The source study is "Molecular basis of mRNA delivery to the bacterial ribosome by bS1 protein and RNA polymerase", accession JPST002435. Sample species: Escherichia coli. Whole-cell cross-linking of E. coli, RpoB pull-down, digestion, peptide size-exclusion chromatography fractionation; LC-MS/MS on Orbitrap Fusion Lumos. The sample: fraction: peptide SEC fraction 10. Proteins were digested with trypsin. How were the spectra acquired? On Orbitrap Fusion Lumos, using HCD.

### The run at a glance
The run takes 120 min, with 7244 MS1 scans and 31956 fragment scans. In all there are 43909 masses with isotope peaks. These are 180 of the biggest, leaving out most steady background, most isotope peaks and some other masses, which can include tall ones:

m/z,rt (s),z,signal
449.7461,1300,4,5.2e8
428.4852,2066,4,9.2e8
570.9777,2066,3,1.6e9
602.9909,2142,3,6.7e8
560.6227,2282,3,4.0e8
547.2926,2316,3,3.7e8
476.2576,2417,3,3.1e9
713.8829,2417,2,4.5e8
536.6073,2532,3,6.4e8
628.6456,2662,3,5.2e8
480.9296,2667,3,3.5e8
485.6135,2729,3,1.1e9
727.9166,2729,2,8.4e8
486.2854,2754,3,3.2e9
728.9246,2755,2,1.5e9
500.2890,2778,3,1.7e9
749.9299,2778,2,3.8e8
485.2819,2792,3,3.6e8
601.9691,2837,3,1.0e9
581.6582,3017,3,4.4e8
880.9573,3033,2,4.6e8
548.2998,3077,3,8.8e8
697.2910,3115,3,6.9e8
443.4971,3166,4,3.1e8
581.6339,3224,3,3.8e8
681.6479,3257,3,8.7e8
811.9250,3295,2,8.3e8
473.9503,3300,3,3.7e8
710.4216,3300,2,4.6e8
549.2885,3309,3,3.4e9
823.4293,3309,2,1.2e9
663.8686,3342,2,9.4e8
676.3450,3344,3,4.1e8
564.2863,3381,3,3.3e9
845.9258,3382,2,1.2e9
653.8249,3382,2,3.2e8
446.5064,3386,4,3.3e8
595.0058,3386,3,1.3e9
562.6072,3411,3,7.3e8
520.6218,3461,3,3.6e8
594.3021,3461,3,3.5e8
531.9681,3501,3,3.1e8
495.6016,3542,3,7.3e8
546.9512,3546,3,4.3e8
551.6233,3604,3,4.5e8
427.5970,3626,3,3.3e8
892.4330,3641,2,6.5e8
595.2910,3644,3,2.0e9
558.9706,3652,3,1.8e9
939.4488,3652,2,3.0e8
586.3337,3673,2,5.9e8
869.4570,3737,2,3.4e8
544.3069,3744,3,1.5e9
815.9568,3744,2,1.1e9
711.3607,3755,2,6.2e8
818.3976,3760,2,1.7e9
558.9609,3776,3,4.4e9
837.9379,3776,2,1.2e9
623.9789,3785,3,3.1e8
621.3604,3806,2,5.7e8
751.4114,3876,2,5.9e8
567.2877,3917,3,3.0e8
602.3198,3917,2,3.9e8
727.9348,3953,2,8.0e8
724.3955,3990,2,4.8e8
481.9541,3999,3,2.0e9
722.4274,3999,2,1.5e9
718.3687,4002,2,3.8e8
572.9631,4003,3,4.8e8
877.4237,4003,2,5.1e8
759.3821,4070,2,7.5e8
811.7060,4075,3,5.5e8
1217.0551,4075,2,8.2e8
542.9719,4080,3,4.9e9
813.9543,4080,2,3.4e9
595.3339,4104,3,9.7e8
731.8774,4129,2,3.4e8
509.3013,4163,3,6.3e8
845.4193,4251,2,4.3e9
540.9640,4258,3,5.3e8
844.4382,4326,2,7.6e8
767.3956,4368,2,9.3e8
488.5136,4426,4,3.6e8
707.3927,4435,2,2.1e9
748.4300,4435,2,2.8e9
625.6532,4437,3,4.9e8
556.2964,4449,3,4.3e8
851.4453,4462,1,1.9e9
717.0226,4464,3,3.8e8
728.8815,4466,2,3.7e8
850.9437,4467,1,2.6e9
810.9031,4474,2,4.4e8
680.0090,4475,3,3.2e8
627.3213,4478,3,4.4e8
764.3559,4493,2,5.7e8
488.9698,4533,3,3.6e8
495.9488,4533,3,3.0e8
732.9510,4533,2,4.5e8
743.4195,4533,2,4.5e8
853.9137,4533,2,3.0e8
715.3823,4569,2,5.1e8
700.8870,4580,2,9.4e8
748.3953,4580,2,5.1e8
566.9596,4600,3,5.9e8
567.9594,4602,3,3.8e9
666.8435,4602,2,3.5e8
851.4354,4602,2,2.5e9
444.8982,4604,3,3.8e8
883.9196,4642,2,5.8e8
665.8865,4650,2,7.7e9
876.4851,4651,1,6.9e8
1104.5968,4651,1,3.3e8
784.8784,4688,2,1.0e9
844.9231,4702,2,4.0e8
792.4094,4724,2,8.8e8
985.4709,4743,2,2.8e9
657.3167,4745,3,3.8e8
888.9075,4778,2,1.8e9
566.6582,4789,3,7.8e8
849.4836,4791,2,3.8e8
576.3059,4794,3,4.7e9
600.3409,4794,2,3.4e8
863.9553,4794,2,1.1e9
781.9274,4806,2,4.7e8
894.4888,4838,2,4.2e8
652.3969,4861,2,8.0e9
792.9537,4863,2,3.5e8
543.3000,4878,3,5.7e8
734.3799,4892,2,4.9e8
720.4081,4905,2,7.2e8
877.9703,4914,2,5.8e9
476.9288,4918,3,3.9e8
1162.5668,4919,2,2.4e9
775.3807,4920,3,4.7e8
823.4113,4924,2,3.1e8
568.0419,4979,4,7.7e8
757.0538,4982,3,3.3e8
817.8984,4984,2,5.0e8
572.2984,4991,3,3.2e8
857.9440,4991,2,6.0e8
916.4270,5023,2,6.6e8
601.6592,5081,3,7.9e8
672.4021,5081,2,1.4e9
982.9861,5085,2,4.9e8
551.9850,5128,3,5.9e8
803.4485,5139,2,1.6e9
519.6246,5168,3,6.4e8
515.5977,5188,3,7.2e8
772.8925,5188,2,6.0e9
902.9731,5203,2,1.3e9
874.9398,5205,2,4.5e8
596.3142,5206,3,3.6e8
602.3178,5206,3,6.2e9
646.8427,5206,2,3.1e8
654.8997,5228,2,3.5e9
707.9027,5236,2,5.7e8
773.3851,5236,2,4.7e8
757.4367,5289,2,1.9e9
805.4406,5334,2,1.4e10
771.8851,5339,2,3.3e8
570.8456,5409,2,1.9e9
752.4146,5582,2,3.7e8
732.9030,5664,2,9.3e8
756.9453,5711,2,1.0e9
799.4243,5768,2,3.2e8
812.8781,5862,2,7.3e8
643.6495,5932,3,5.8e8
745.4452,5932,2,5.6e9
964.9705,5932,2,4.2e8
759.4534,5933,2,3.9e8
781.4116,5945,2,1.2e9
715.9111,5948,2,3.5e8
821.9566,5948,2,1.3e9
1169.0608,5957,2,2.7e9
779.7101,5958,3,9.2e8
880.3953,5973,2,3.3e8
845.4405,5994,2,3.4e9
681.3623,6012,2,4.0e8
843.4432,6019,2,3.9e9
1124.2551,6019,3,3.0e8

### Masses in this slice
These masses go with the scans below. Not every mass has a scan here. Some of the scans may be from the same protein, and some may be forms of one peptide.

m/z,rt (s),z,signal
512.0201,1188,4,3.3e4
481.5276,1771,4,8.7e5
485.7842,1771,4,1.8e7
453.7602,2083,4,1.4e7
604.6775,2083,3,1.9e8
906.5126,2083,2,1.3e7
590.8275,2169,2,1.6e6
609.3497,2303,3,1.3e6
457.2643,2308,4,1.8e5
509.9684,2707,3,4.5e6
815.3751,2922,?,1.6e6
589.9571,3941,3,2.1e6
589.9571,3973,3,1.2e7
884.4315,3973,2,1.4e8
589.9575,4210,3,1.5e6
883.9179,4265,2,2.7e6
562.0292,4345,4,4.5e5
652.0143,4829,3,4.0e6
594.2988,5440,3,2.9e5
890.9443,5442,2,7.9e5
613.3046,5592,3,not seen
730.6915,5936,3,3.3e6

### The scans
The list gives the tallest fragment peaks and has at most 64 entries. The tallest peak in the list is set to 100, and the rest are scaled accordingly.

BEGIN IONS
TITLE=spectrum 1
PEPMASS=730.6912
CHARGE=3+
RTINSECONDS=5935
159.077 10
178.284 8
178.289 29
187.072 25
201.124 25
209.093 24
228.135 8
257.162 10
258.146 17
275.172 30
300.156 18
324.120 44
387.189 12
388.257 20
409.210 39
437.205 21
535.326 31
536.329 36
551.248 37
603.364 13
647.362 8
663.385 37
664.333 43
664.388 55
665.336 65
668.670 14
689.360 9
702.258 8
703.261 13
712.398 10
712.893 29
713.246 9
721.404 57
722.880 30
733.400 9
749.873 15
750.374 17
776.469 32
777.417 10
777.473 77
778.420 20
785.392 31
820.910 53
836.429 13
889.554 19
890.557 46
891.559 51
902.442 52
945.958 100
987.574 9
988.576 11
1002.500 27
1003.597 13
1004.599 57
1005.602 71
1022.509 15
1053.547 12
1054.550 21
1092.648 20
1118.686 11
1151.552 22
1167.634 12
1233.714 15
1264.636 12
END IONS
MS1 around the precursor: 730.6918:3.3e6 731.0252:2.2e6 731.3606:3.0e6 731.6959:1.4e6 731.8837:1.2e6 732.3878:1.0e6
Top hit: GEISYAASFIEWFAEEGKR, very high, 99%
Peaks accounted for:
m/z 689.360: y6
m/z 836.429: y7
m/z 1022.509: y8
m/z 1151.552: y9
m/z 1264.636: y10
m/z 749.873: y12++
m/z 785.392: y13++
m/z 820.910: y14++
m/z 902.442: y15++
m/z 945.958: y16++
m/z 1002.500: y17++
m/z 668.670: y17+++
m/z 187.072: b2
m/z 300.156: b3
m/z 387.189: b4
m/z 159.077: a2
m/z 750.374: y12++ isotope

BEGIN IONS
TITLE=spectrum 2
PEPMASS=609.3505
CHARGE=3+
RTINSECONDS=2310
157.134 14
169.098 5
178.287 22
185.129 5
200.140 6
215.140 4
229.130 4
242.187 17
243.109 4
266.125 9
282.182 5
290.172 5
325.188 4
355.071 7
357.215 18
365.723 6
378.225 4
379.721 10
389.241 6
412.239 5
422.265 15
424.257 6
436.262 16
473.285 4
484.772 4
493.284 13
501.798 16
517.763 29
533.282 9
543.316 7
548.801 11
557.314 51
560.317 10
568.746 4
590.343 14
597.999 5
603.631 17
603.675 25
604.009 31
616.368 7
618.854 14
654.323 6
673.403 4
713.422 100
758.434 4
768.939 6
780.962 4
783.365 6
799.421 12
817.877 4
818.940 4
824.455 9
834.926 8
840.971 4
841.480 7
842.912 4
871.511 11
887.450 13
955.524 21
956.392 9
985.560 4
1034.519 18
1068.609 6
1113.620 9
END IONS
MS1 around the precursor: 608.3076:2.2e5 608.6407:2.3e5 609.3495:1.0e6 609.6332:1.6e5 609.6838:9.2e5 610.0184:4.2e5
Top hit: HQKPVPALNQPGGIVE(me)K, high, 90%
Peaks accounted for:
m/z 290.172: y2
m/z 389.241: y3
m/z 616.368: y6
m/z 713.422: y7
m/z 357.215: y7++
m/z 841.480: y8
m/z 955.524: y9
m/z 1068.609: y10
m/z 618.854: y12++
m/z 780.962: y15++
m/z 266.125: b2
m/z 590.343: b5
m/z 758.434: b7
m/z 379.721: b7++
m/z 871.511: b8
m/z 436.262: b8++
m/z 985.560: b9
m/z 493.284: b9++
m/z 1113.620: b10
m/z 557.314: b10++
m/z 768.939: b15++
m/z 824.455: y8-NH3
m/z 412.239: y8-H2O++
m/z 484.772: b9-NH3++
m/z 548.801: b10-NH3++
m/z 603.675: parent-NH3+++
m/z 157.134: int AL-CO
m/z 169.098: int PA
m/z 185.129: int AL
m/z 243.109: int NQ
m/z 282.182: int PAL
m/z 325.188: int PGGI
m/z 424.257: int PGGIV
m/z 604.009: parent-NH3+++ isotope

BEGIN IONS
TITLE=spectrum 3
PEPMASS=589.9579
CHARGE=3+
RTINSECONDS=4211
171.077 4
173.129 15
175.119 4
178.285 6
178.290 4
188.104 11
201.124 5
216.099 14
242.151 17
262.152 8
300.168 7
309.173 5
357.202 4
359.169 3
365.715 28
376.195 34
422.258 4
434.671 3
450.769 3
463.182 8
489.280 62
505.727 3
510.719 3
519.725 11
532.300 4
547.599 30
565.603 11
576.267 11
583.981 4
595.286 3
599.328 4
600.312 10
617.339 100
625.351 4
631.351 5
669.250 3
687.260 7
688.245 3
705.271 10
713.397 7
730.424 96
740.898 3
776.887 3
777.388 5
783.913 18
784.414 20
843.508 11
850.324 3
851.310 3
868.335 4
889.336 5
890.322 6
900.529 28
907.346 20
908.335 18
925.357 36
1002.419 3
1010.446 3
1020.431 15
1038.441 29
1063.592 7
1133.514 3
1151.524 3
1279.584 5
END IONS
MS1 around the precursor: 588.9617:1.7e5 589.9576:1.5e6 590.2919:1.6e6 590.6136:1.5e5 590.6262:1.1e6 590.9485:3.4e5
Top hit: not identified

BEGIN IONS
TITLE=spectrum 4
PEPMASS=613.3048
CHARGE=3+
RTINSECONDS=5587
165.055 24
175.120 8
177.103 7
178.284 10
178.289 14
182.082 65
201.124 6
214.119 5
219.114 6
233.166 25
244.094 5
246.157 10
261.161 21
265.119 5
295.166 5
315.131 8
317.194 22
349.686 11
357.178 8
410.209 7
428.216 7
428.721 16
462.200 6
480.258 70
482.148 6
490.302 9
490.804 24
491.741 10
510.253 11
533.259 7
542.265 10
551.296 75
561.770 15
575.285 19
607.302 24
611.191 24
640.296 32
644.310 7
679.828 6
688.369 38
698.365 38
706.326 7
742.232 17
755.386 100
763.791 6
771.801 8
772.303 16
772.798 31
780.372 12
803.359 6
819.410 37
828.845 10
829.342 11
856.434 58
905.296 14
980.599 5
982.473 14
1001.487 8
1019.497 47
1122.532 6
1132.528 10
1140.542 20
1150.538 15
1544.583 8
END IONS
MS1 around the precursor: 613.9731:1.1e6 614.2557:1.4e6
Top hit: none found

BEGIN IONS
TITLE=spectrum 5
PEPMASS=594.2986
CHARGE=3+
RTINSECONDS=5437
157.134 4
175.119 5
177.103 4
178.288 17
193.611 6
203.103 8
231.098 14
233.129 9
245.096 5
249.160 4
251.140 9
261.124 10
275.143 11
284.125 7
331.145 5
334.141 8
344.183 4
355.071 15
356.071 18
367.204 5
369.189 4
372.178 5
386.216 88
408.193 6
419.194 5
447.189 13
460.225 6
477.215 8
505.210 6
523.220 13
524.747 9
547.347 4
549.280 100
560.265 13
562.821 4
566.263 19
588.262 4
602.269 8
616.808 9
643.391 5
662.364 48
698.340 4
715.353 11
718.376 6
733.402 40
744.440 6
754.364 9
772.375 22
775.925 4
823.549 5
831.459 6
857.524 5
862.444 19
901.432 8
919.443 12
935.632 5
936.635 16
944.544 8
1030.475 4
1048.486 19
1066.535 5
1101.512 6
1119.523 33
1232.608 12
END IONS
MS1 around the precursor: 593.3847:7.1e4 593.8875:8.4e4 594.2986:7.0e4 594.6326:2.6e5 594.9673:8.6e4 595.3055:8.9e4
Top hit: TELEELGFEALYPNR, very high, 99%
Peaks accounted for:
m/z 175.119: y1
m/z 386.216: y3
m/z 193.611: y3++
m/z 549.280: y4
m/z 275.143: y4++
m/z 662.364: y5
m/z 733.402: y6
m/z 367.204: y6++
m/z 862.444: y7
m/z 1066.535: y9
m/z 231.098: b2
m/z 344.183: b3
m/z 602.269: b5
m/z 715.353: b6
m/z 772.375: b7
m/z 919.443: b8
m/z 1048.486: b9
m/z 1119.523: b10
m/z 1232.608: b11
m/z 369.189: y3-NH3
m/z 754.364: b7-H2O
m/z 901.432: b8-H2O
m/z 1030.475: b9-H2O
m/z 1101.512: b10-H2O
m/z 203.103: a2
m/z 233.129: int YP-CO
m/z 261.124: int YP
m/z 334.141: int GFE
m/z 372.178: int ELE

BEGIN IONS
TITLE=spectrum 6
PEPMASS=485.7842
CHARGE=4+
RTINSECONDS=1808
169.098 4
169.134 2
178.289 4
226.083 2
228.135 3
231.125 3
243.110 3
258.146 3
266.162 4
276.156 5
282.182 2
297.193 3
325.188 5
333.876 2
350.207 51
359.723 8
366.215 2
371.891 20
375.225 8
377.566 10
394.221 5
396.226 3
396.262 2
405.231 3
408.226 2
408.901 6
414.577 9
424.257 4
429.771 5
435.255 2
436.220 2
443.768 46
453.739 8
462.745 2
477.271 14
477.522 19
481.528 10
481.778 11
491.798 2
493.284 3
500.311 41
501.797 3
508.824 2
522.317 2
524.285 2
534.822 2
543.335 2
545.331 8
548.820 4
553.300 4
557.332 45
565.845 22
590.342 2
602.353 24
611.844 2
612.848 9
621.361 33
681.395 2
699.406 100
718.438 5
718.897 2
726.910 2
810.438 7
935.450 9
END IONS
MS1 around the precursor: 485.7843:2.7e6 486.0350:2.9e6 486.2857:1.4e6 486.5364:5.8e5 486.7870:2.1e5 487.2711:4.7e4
Top hit: KHQKPVPALNQPGGIVEK, very high, 99%
Peaks accounted for:
m/z 276.156: y2
m/z 375.225: y3
m/z 545.331: y5
m/z 602.353: y6
m/z 699.406: y7
m/z 350.207: y7++
m/z 611.844: y12++
m/z 266.162: b2
m/z 394.221: b3
m/z 522.317: b4
m/z 718.438: b6
m/z 359.723: b6++
m/z 443.768: b8++
m/z 500.311: b9++
m/z 333.876: b9+++
m/z 557.332: b10++
m/z 371.891: b10+++
m/z 621.361: b11++
m/z 414.577: b11+++
m/z 726.910: b14++
m/z 258.146: y2-H2O
m/z 681.395: y7-H2O
m/z 810.438: y8-NH3
m/z 405.231: y8-H2O++
m/z 462.745: y9-NH3++
m/z 435.255: b8-NH3++
m/z 491.798: b9-NH3++
m/z 548.820: b10-NH3++
m/z 612.848: b11-NH3++
m/z 481.528: parent-NH3++++
m/z 169.098: int PA
m/z 228.135: int LN
m/z 243.110: int NQ
m/z 282.182: int PAL
m/z 325.188: int PGGI
m/z 396.226: int PALN
m/z 424.257: int PGGIV
m/z 524.285: int PALNQ
m/z 553.300: int PGGIVE
m/z 481.778: parent-NH3++++ isotope

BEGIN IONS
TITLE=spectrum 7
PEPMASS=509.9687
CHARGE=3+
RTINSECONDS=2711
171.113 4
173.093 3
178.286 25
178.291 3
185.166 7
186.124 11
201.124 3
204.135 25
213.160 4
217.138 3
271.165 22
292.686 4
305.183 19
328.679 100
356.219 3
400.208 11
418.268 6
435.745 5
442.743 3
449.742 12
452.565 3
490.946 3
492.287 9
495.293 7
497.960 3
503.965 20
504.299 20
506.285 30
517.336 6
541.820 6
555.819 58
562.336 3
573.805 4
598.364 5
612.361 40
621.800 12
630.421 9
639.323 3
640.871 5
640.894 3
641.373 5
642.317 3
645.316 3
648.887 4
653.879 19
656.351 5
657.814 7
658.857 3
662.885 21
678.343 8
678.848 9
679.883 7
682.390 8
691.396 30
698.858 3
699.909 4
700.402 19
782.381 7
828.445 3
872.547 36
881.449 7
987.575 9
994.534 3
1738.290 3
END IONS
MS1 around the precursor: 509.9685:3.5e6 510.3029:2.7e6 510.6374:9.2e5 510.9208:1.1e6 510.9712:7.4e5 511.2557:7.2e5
Top hit: IRRDDE(me)VIVLTGK, high, 90%
Peaks accounted for:
m/z 204.135: y2
m/z 305.183: y3
m/z 418.268: y4
m/z 517.336: y5
m/z 630.421: y6
m/z 872.547: y8
m/z 987.575: y9
m/z 271.165: b4++
m/z 656.351: b5
m/z 328.679: b5++
m/z 400.208: b6++
m/z 449.742: b7++
m/z 506.285: b8++
m/z 555.819: b9++
m/z 612.361: b10++
m/z 662.885: b11++
m/z 691.396: b12++
m/z 186.124: y2-H2O
m/z 201.124: y4-NH3++
m/z 639.323: b5-NH3
m/z 782.381: b6-NH3
m/z 881.449: b7-NH3
m/z 994.534: b8-NH3
m/z 653.879: b11-H2O++
m/z 682.390: b12-H2O++
m/z 503.965: parent-H2O+++
m/z 185.166: int VI-CO
m/z 213.160: int VI
m/z 356.219: int E(me)VI
m/z 504.299: parent-H2O+++ isotope

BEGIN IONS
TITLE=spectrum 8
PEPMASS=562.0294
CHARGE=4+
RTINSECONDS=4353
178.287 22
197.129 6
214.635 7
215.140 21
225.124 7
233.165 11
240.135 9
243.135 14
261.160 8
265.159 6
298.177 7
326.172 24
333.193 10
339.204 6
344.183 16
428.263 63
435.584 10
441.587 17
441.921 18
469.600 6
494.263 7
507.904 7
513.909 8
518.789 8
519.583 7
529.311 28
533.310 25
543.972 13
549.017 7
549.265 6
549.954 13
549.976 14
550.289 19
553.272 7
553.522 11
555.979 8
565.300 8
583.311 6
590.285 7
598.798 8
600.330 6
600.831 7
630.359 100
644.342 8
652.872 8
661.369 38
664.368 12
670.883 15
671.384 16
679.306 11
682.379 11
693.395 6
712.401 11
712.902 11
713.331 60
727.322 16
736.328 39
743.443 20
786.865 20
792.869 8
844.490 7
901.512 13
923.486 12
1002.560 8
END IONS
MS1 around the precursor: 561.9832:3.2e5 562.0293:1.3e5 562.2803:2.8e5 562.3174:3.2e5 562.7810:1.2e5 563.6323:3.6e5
Top hit: ELSHFGLHEFC(cam)NIQTVWK, high, 90%
Peaks accounted for:
m/z 333.193: y2
m/z 533.310: y4
m/z 661.369: y5
m/z 243.135: b2
m/z 679.306: b11++
m/z 736.328: b12++
m/z 792.869: b13++
m/z 644.342: y5-NH3
m/z 225.124: b2-H2O
m/z 590.285: b10-H2O++
m/z 727.322: b12-H2O++
m/z 215.140: a2

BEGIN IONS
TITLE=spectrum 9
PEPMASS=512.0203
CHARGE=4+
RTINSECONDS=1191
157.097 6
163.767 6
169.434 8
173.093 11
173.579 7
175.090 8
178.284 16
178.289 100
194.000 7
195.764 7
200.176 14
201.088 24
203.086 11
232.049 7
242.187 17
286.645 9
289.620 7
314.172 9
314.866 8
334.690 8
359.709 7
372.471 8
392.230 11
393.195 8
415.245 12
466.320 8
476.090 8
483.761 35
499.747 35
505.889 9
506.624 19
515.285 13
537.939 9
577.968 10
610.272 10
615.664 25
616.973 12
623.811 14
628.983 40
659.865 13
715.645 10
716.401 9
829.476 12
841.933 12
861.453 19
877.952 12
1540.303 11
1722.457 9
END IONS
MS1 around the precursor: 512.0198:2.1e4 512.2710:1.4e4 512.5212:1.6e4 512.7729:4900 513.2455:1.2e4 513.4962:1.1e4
Top hit: none found

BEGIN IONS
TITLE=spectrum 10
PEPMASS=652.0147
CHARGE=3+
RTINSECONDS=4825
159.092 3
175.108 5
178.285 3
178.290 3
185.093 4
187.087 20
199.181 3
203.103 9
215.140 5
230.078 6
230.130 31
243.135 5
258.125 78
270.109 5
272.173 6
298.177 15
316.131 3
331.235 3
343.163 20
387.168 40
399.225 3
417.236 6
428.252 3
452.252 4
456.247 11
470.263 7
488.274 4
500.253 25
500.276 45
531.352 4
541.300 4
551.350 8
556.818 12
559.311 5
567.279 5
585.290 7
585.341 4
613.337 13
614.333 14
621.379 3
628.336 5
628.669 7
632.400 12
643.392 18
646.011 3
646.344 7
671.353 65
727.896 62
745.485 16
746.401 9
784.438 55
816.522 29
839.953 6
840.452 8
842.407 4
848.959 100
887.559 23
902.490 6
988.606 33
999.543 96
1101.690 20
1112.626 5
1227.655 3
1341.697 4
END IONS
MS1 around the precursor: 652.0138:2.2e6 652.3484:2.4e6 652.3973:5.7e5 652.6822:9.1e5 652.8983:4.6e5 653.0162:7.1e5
Top hit: AWELINDIPGVSC(cam)VKPR, very high, 99%
Peaks accounted for:
m/z 272.173: y2
m/z 746.401: y6
m/z 902.490: y8
m/z 999.543: y9
m/z 500.276: y9++
m/z 1112.626: y10
m/z 556.818: y10++
m/z 1227.655: y11
m/z 614.333: y11++
m/z 1341.697: y12
m/z 671.353: y12++
m/z 727.896: y13++
m/z 784.438: y14++
m/z 848.959: y15++
m/z 628.336: y16+++
m/z 258.125: b2
m/z 387.168: b3
m/z 500.253: b4
m/z 613.337: b5
m/z 842.407: b7
m/z 839.953: y15-H2O++
m/z 840.452: y15-NH3++
m/z 230.130: a2
m/z 585.341: a5
m/z 646.011: parent-H2O+++
m/z 646.344: parent-NH3+++
m/z 215.140: int EL-CO
m/z 230.078: int ND
m/z 243.135: int EL
m/z 316.131: int WE
m/z 343.163: int IND
m/z 456.247: int LIND
m/z 470.263: int ELIN
m/z 159.092: imm W
m/z 628.669: y16+++ isotope

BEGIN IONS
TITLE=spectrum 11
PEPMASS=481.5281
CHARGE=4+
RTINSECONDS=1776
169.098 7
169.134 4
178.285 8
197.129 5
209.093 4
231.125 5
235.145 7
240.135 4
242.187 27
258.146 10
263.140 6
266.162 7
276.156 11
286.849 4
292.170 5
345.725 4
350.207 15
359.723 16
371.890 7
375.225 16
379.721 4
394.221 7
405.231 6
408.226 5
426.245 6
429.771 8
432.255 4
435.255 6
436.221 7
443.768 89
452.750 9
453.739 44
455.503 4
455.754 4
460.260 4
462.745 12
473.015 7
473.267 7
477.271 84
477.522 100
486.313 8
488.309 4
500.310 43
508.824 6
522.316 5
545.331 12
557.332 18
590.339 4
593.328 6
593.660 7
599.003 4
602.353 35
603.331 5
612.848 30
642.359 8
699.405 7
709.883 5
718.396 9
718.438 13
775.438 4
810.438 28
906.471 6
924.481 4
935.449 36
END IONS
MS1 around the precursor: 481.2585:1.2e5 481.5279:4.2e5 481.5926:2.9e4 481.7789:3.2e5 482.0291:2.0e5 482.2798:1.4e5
Against scan 6, the neutral mass is about 17.02 Da lighter. The peaks in common include that scan's b10++, b10+++, y2, y3, y5, y6, y7 and y7++. Shifted by that mass, divided by the ion's charge: scan 6's b11++ to 612.848, b14++ to 718.396, y12++ to 603.331.
Top hit: KHQKPVPALNQ(-nh3)PGGIVEK, moderate, 75%; alternatively KHQKPVPALN(-nh3)QPGGIVEK, very low, 15%
The site of the modification is ambiguous.
Peaks accounted for (first sequence):
m/z 276.156: y2
m/z 375.225: y3
m/z 488.309: y4
m/z 545.331: y5
m/z 602.353: y6
m/z 699.405: y7
m/z 350.207: y7++
m/z 810.438: y8
m/z 924.481: y9
m/z 462.745: y9++
m/z 603.331: y12++
m/z 599.003: y17+++
m/z 266.162: b2
m/z 394.221: b3
m/z 522.316: b4
m/z 718.438: b6
m/z 359.723: b6++
m/z 443.768: b8++
m/z 500.310: b9++
m/z 557.332: b10++
m/z 371.890: b10+++
m/z 612.848: b11++
m/z 460.260: b13+++
m/z 718.396: b14++
m/z 258.146: y2-H2O
m/z 906.471: y9-H2O
m/z 453.739: y9-H2O++
m/z 435.255: b8-NH3++
m/z 709.883: b14-NH3++
m/z 477.271: parent-NH3++++
m/z 169.098: int PA
m/z 169.134: int PV-CO
m/z 197.129: int PV
m/z 209.093: int Q(-nh3)P
m/z 436.221: int LNQ(-nh3)P
m/z 477.522: parent-NH3++++ isotope

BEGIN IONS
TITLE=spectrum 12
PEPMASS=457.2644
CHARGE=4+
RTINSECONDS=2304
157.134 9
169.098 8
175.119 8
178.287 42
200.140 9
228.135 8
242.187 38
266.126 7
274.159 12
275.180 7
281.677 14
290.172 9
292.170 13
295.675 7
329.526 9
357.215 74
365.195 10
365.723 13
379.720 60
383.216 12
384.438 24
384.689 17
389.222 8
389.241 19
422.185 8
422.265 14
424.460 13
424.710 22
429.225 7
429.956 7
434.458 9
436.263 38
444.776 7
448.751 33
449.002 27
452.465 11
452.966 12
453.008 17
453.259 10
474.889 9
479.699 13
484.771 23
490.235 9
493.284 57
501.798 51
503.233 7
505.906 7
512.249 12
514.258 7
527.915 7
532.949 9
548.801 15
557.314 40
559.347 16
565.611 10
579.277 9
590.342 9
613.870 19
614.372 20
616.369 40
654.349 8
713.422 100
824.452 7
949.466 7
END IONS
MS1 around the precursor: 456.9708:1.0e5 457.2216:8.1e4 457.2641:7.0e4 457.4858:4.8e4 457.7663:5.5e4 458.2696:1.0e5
The same neutral mass as scan 2, at another charge and at about the same time. The peaks in common include scan 2's b8++, b9++, b10++, y2, y3, y6, y7 and y7++.
Top hit: HQKPVPALNQPGGIVE(me)K, high, 85%; alternatively anything else, very low, 15%
Peaks accounted for:
m/z 290.172: y2
m/z 389.241: y3
m/z 559.347: y5
m/z 616.369: y6
m/z 713.422: y7
m/z 357.215: y7++
m/z 266.126: b2
m/z 590.342: b5
m/z 295.675: b5++
m/z 379.720: b7++
m/z 436.263: b8++
m/z 493.284: b9++
m/z 557.314: b10++
m/z 824.452: y8-NH3
m/z 484.771: b9-NH3++
m/z 548.801: b10-NH3++
m/z 654.349: b13-NH3++
m/z 453.008: parent-NH3++++
m/z 169.098: int PA
m/z 200.140: int LN-CO
m/z 228.135: int LN
m/z 453.259: parent-NH3++++ isotope

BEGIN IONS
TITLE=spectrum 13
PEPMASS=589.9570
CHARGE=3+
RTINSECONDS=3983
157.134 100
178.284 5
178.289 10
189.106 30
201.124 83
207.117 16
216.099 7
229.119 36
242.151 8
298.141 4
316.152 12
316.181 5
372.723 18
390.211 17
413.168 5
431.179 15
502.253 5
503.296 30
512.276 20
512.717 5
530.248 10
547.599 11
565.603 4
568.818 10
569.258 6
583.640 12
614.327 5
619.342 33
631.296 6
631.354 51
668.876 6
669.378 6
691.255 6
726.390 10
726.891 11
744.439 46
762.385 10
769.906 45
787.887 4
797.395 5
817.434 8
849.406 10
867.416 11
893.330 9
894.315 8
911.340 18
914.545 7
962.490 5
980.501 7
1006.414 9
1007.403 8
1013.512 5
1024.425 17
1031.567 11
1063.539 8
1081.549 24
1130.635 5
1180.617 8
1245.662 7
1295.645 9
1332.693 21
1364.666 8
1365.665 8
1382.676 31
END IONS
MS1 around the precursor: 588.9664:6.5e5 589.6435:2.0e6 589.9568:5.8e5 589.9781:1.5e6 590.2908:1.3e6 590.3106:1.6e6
Top hit: NTDGSTDYGILQINSR(me), high, 85%; alternatively anything else, very low, 15%
Peaks accounted for:
m/z 390.211: y3
m/z 503.296: y4
m/z 631.354: y5
m/z 316.181: y5++
m/z 744.439: y6
m/z 372.723: y6++
m/z 914.545: y8
m/z 216.099: b2
m/z 691.255: b7
m/z 911.340: b9
m/z 1024.425: b10
m/z 614.327: y5-NH3
m/z 893.330: b9-H2O
m/z 894.315: b9-NH3
m/z 1006.414: b10-H2O
m/z 1007.403: b10-NH3

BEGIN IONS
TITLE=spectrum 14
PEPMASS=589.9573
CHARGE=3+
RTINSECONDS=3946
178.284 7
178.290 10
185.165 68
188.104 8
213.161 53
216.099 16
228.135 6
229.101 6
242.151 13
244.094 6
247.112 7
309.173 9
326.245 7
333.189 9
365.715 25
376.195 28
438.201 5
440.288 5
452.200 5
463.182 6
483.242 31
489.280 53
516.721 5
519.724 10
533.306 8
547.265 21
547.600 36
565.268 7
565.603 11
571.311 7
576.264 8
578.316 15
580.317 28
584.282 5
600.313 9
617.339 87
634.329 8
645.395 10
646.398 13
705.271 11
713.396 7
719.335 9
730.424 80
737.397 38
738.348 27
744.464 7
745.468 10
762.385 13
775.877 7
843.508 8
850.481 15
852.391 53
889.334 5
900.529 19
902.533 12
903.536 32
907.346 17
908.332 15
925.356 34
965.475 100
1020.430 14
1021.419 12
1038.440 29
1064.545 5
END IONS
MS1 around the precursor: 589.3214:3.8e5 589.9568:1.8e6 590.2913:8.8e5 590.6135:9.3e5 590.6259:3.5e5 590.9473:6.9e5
Top hit: none found

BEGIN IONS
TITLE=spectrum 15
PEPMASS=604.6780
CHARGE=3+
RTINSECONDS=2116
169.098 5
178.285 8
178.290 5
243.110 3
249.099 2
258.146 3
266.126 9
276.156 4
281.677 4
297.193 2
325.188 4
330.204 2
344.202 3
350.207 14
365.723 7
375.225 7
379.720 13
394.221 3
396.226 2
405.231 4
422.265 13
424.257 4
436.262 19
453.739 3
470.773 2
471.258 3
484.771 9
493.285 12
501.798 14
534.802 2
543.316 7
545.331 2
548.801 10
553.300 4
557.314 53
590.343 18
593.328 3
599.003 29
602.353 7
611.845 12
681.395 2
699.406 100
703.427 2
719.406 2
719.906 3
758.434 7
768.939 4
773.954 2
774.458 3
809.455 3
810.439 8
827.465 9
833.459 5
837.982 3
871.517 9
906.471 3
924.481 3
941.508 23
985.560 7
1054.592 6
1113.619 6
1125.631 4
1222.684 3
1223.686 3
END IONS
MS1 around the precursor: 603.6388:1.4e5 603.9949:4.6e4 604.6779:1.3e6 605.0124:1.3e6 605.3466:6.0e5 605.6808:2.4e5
Against scan 12, this peptide measures about 14.02 Da lighter. Recurring here: scan 12's b2, b5, b7++, b8++, b9++ and b10++. Moved by the same mass: that scan's y2 to 276.156, y3 to 375.225, y5 to 545.331, y6 to 602.353, y7 to 699.406.
Top hit: HQKPVPALNQPGGIVEK, very high, 99%
Peaks accounted for:
m/z 276.156: y2
m/z 375.225: y3
m/z 545.331: y5
m/z 602.353: y6
m/z 699.406: y7
m/z 350.207: y7++
m/z 827.465: y8
m/z 941.508: y9
m/z 471.258: y9++
m/z 1054.592: y10
m/z 1125.631: y11
m/z 1222.684: y12
m/z 611.845: y12++
m/z 773.954: y15++
m/z 837.982: y16++
m/z 266.126: b2
m/z 394.221: b3
m/z 590.343: b5
m/z 344.202: b6++
m/z 758.434: b7
m/z 379.720: b7++
m/z 871.517: b8
m/z 436.262: b8++
m/z 985.560: b9
m/z 493.285: b9++
m/z 1113.619: b10
m/z 557.314: b10++
m/z 719.406: b14++
m/z 768.939: b15++
m/z 833.459: b16++
m/z 258.146: y2-H2O
m/z 681.395: y7-H2O
m/z 809.455: y8-H2O
m/z 810.439: y8-NH3
m/z 405.231: y8-H2O++
m/z 924.481: y9-NH3
m/z 249.099: b2-NH3
m/z 484.771: b9-NH3++
m/z 548.801: b10-NH3++
m/z 599.003: parent-NH3+++
m/z 169.098: int PA
m/z 243.110: int NQ
m/z 325.188: int PGGI
m/z 396.226: int PALN
m/z 424.257: int PGGIV
m/z 553.300: int PGGIVE
m/z 719.906: b14++ isotope
m/z 774.458: y15++ isotope
m/z 1223.686: y12 isotope

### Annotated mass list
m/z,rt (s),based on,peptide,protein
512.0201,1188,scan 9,no label,-
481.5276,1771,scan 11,KHQKPVPALNQ(-nh3)PGGIVEK (site uncertain),rplX
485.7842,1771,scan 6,KHQKPVPALNQPGGIVEK,rplX
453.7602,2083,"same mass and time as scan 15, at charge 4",HQKPVPALNQPGGIVEK,rplX
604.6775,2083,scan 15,HQKPVPALNQPGGIVEK,rplX
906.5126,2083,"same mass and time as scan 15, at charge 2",HQKPVPALNQPGGIVEK,rplX
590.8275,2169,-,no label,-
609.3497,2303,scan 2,HQKPVPALNQPGGIVE(me)K,rplX
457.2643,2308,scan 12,HQKPVPALNQPGGIVE(me)K,rplX
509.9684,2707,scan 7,IRRDDE(me)VIVLTGK,rplX
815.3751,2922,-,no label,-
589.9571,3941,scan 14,no label,-
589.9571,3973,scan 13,NTDGSTDYGILQINSR(me),"LYZ of Gallus gallus, a contaminant"
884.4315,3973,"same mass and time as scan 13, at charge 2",NTDGSTDYGILQINSR(me),"LYZ of Gallus gallus, a contaminant"
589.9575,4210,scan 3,no label,-
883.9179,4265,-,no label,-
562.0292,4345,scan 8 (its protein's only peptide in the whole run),ELSHFGLHEFC(cam)NIQTVWK,sad (rests on one peptide)
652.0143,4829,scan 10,AWELINDIPGVSC(cam)VKPR,alaA
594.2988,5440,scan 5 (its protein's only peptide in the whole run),TELEELGFEALYPNR,spoT (rests on one peptide)
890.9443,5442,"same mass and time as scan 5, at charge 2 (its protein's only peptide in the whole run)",TELEELGFEALYPNR,spoT (rests on one peptide)
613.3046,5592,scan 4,no label,-
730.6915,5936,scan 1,GEISYAASFIEWFAEEGKR,gabD

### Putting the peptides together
- Scans 2, 6, 7, 11, 12 and 15: 3 peptides of Large ribosomal subunit protein uL24 (rplX, P60625). These scans cover residues 5-17 and 44-61 of its 104 residues.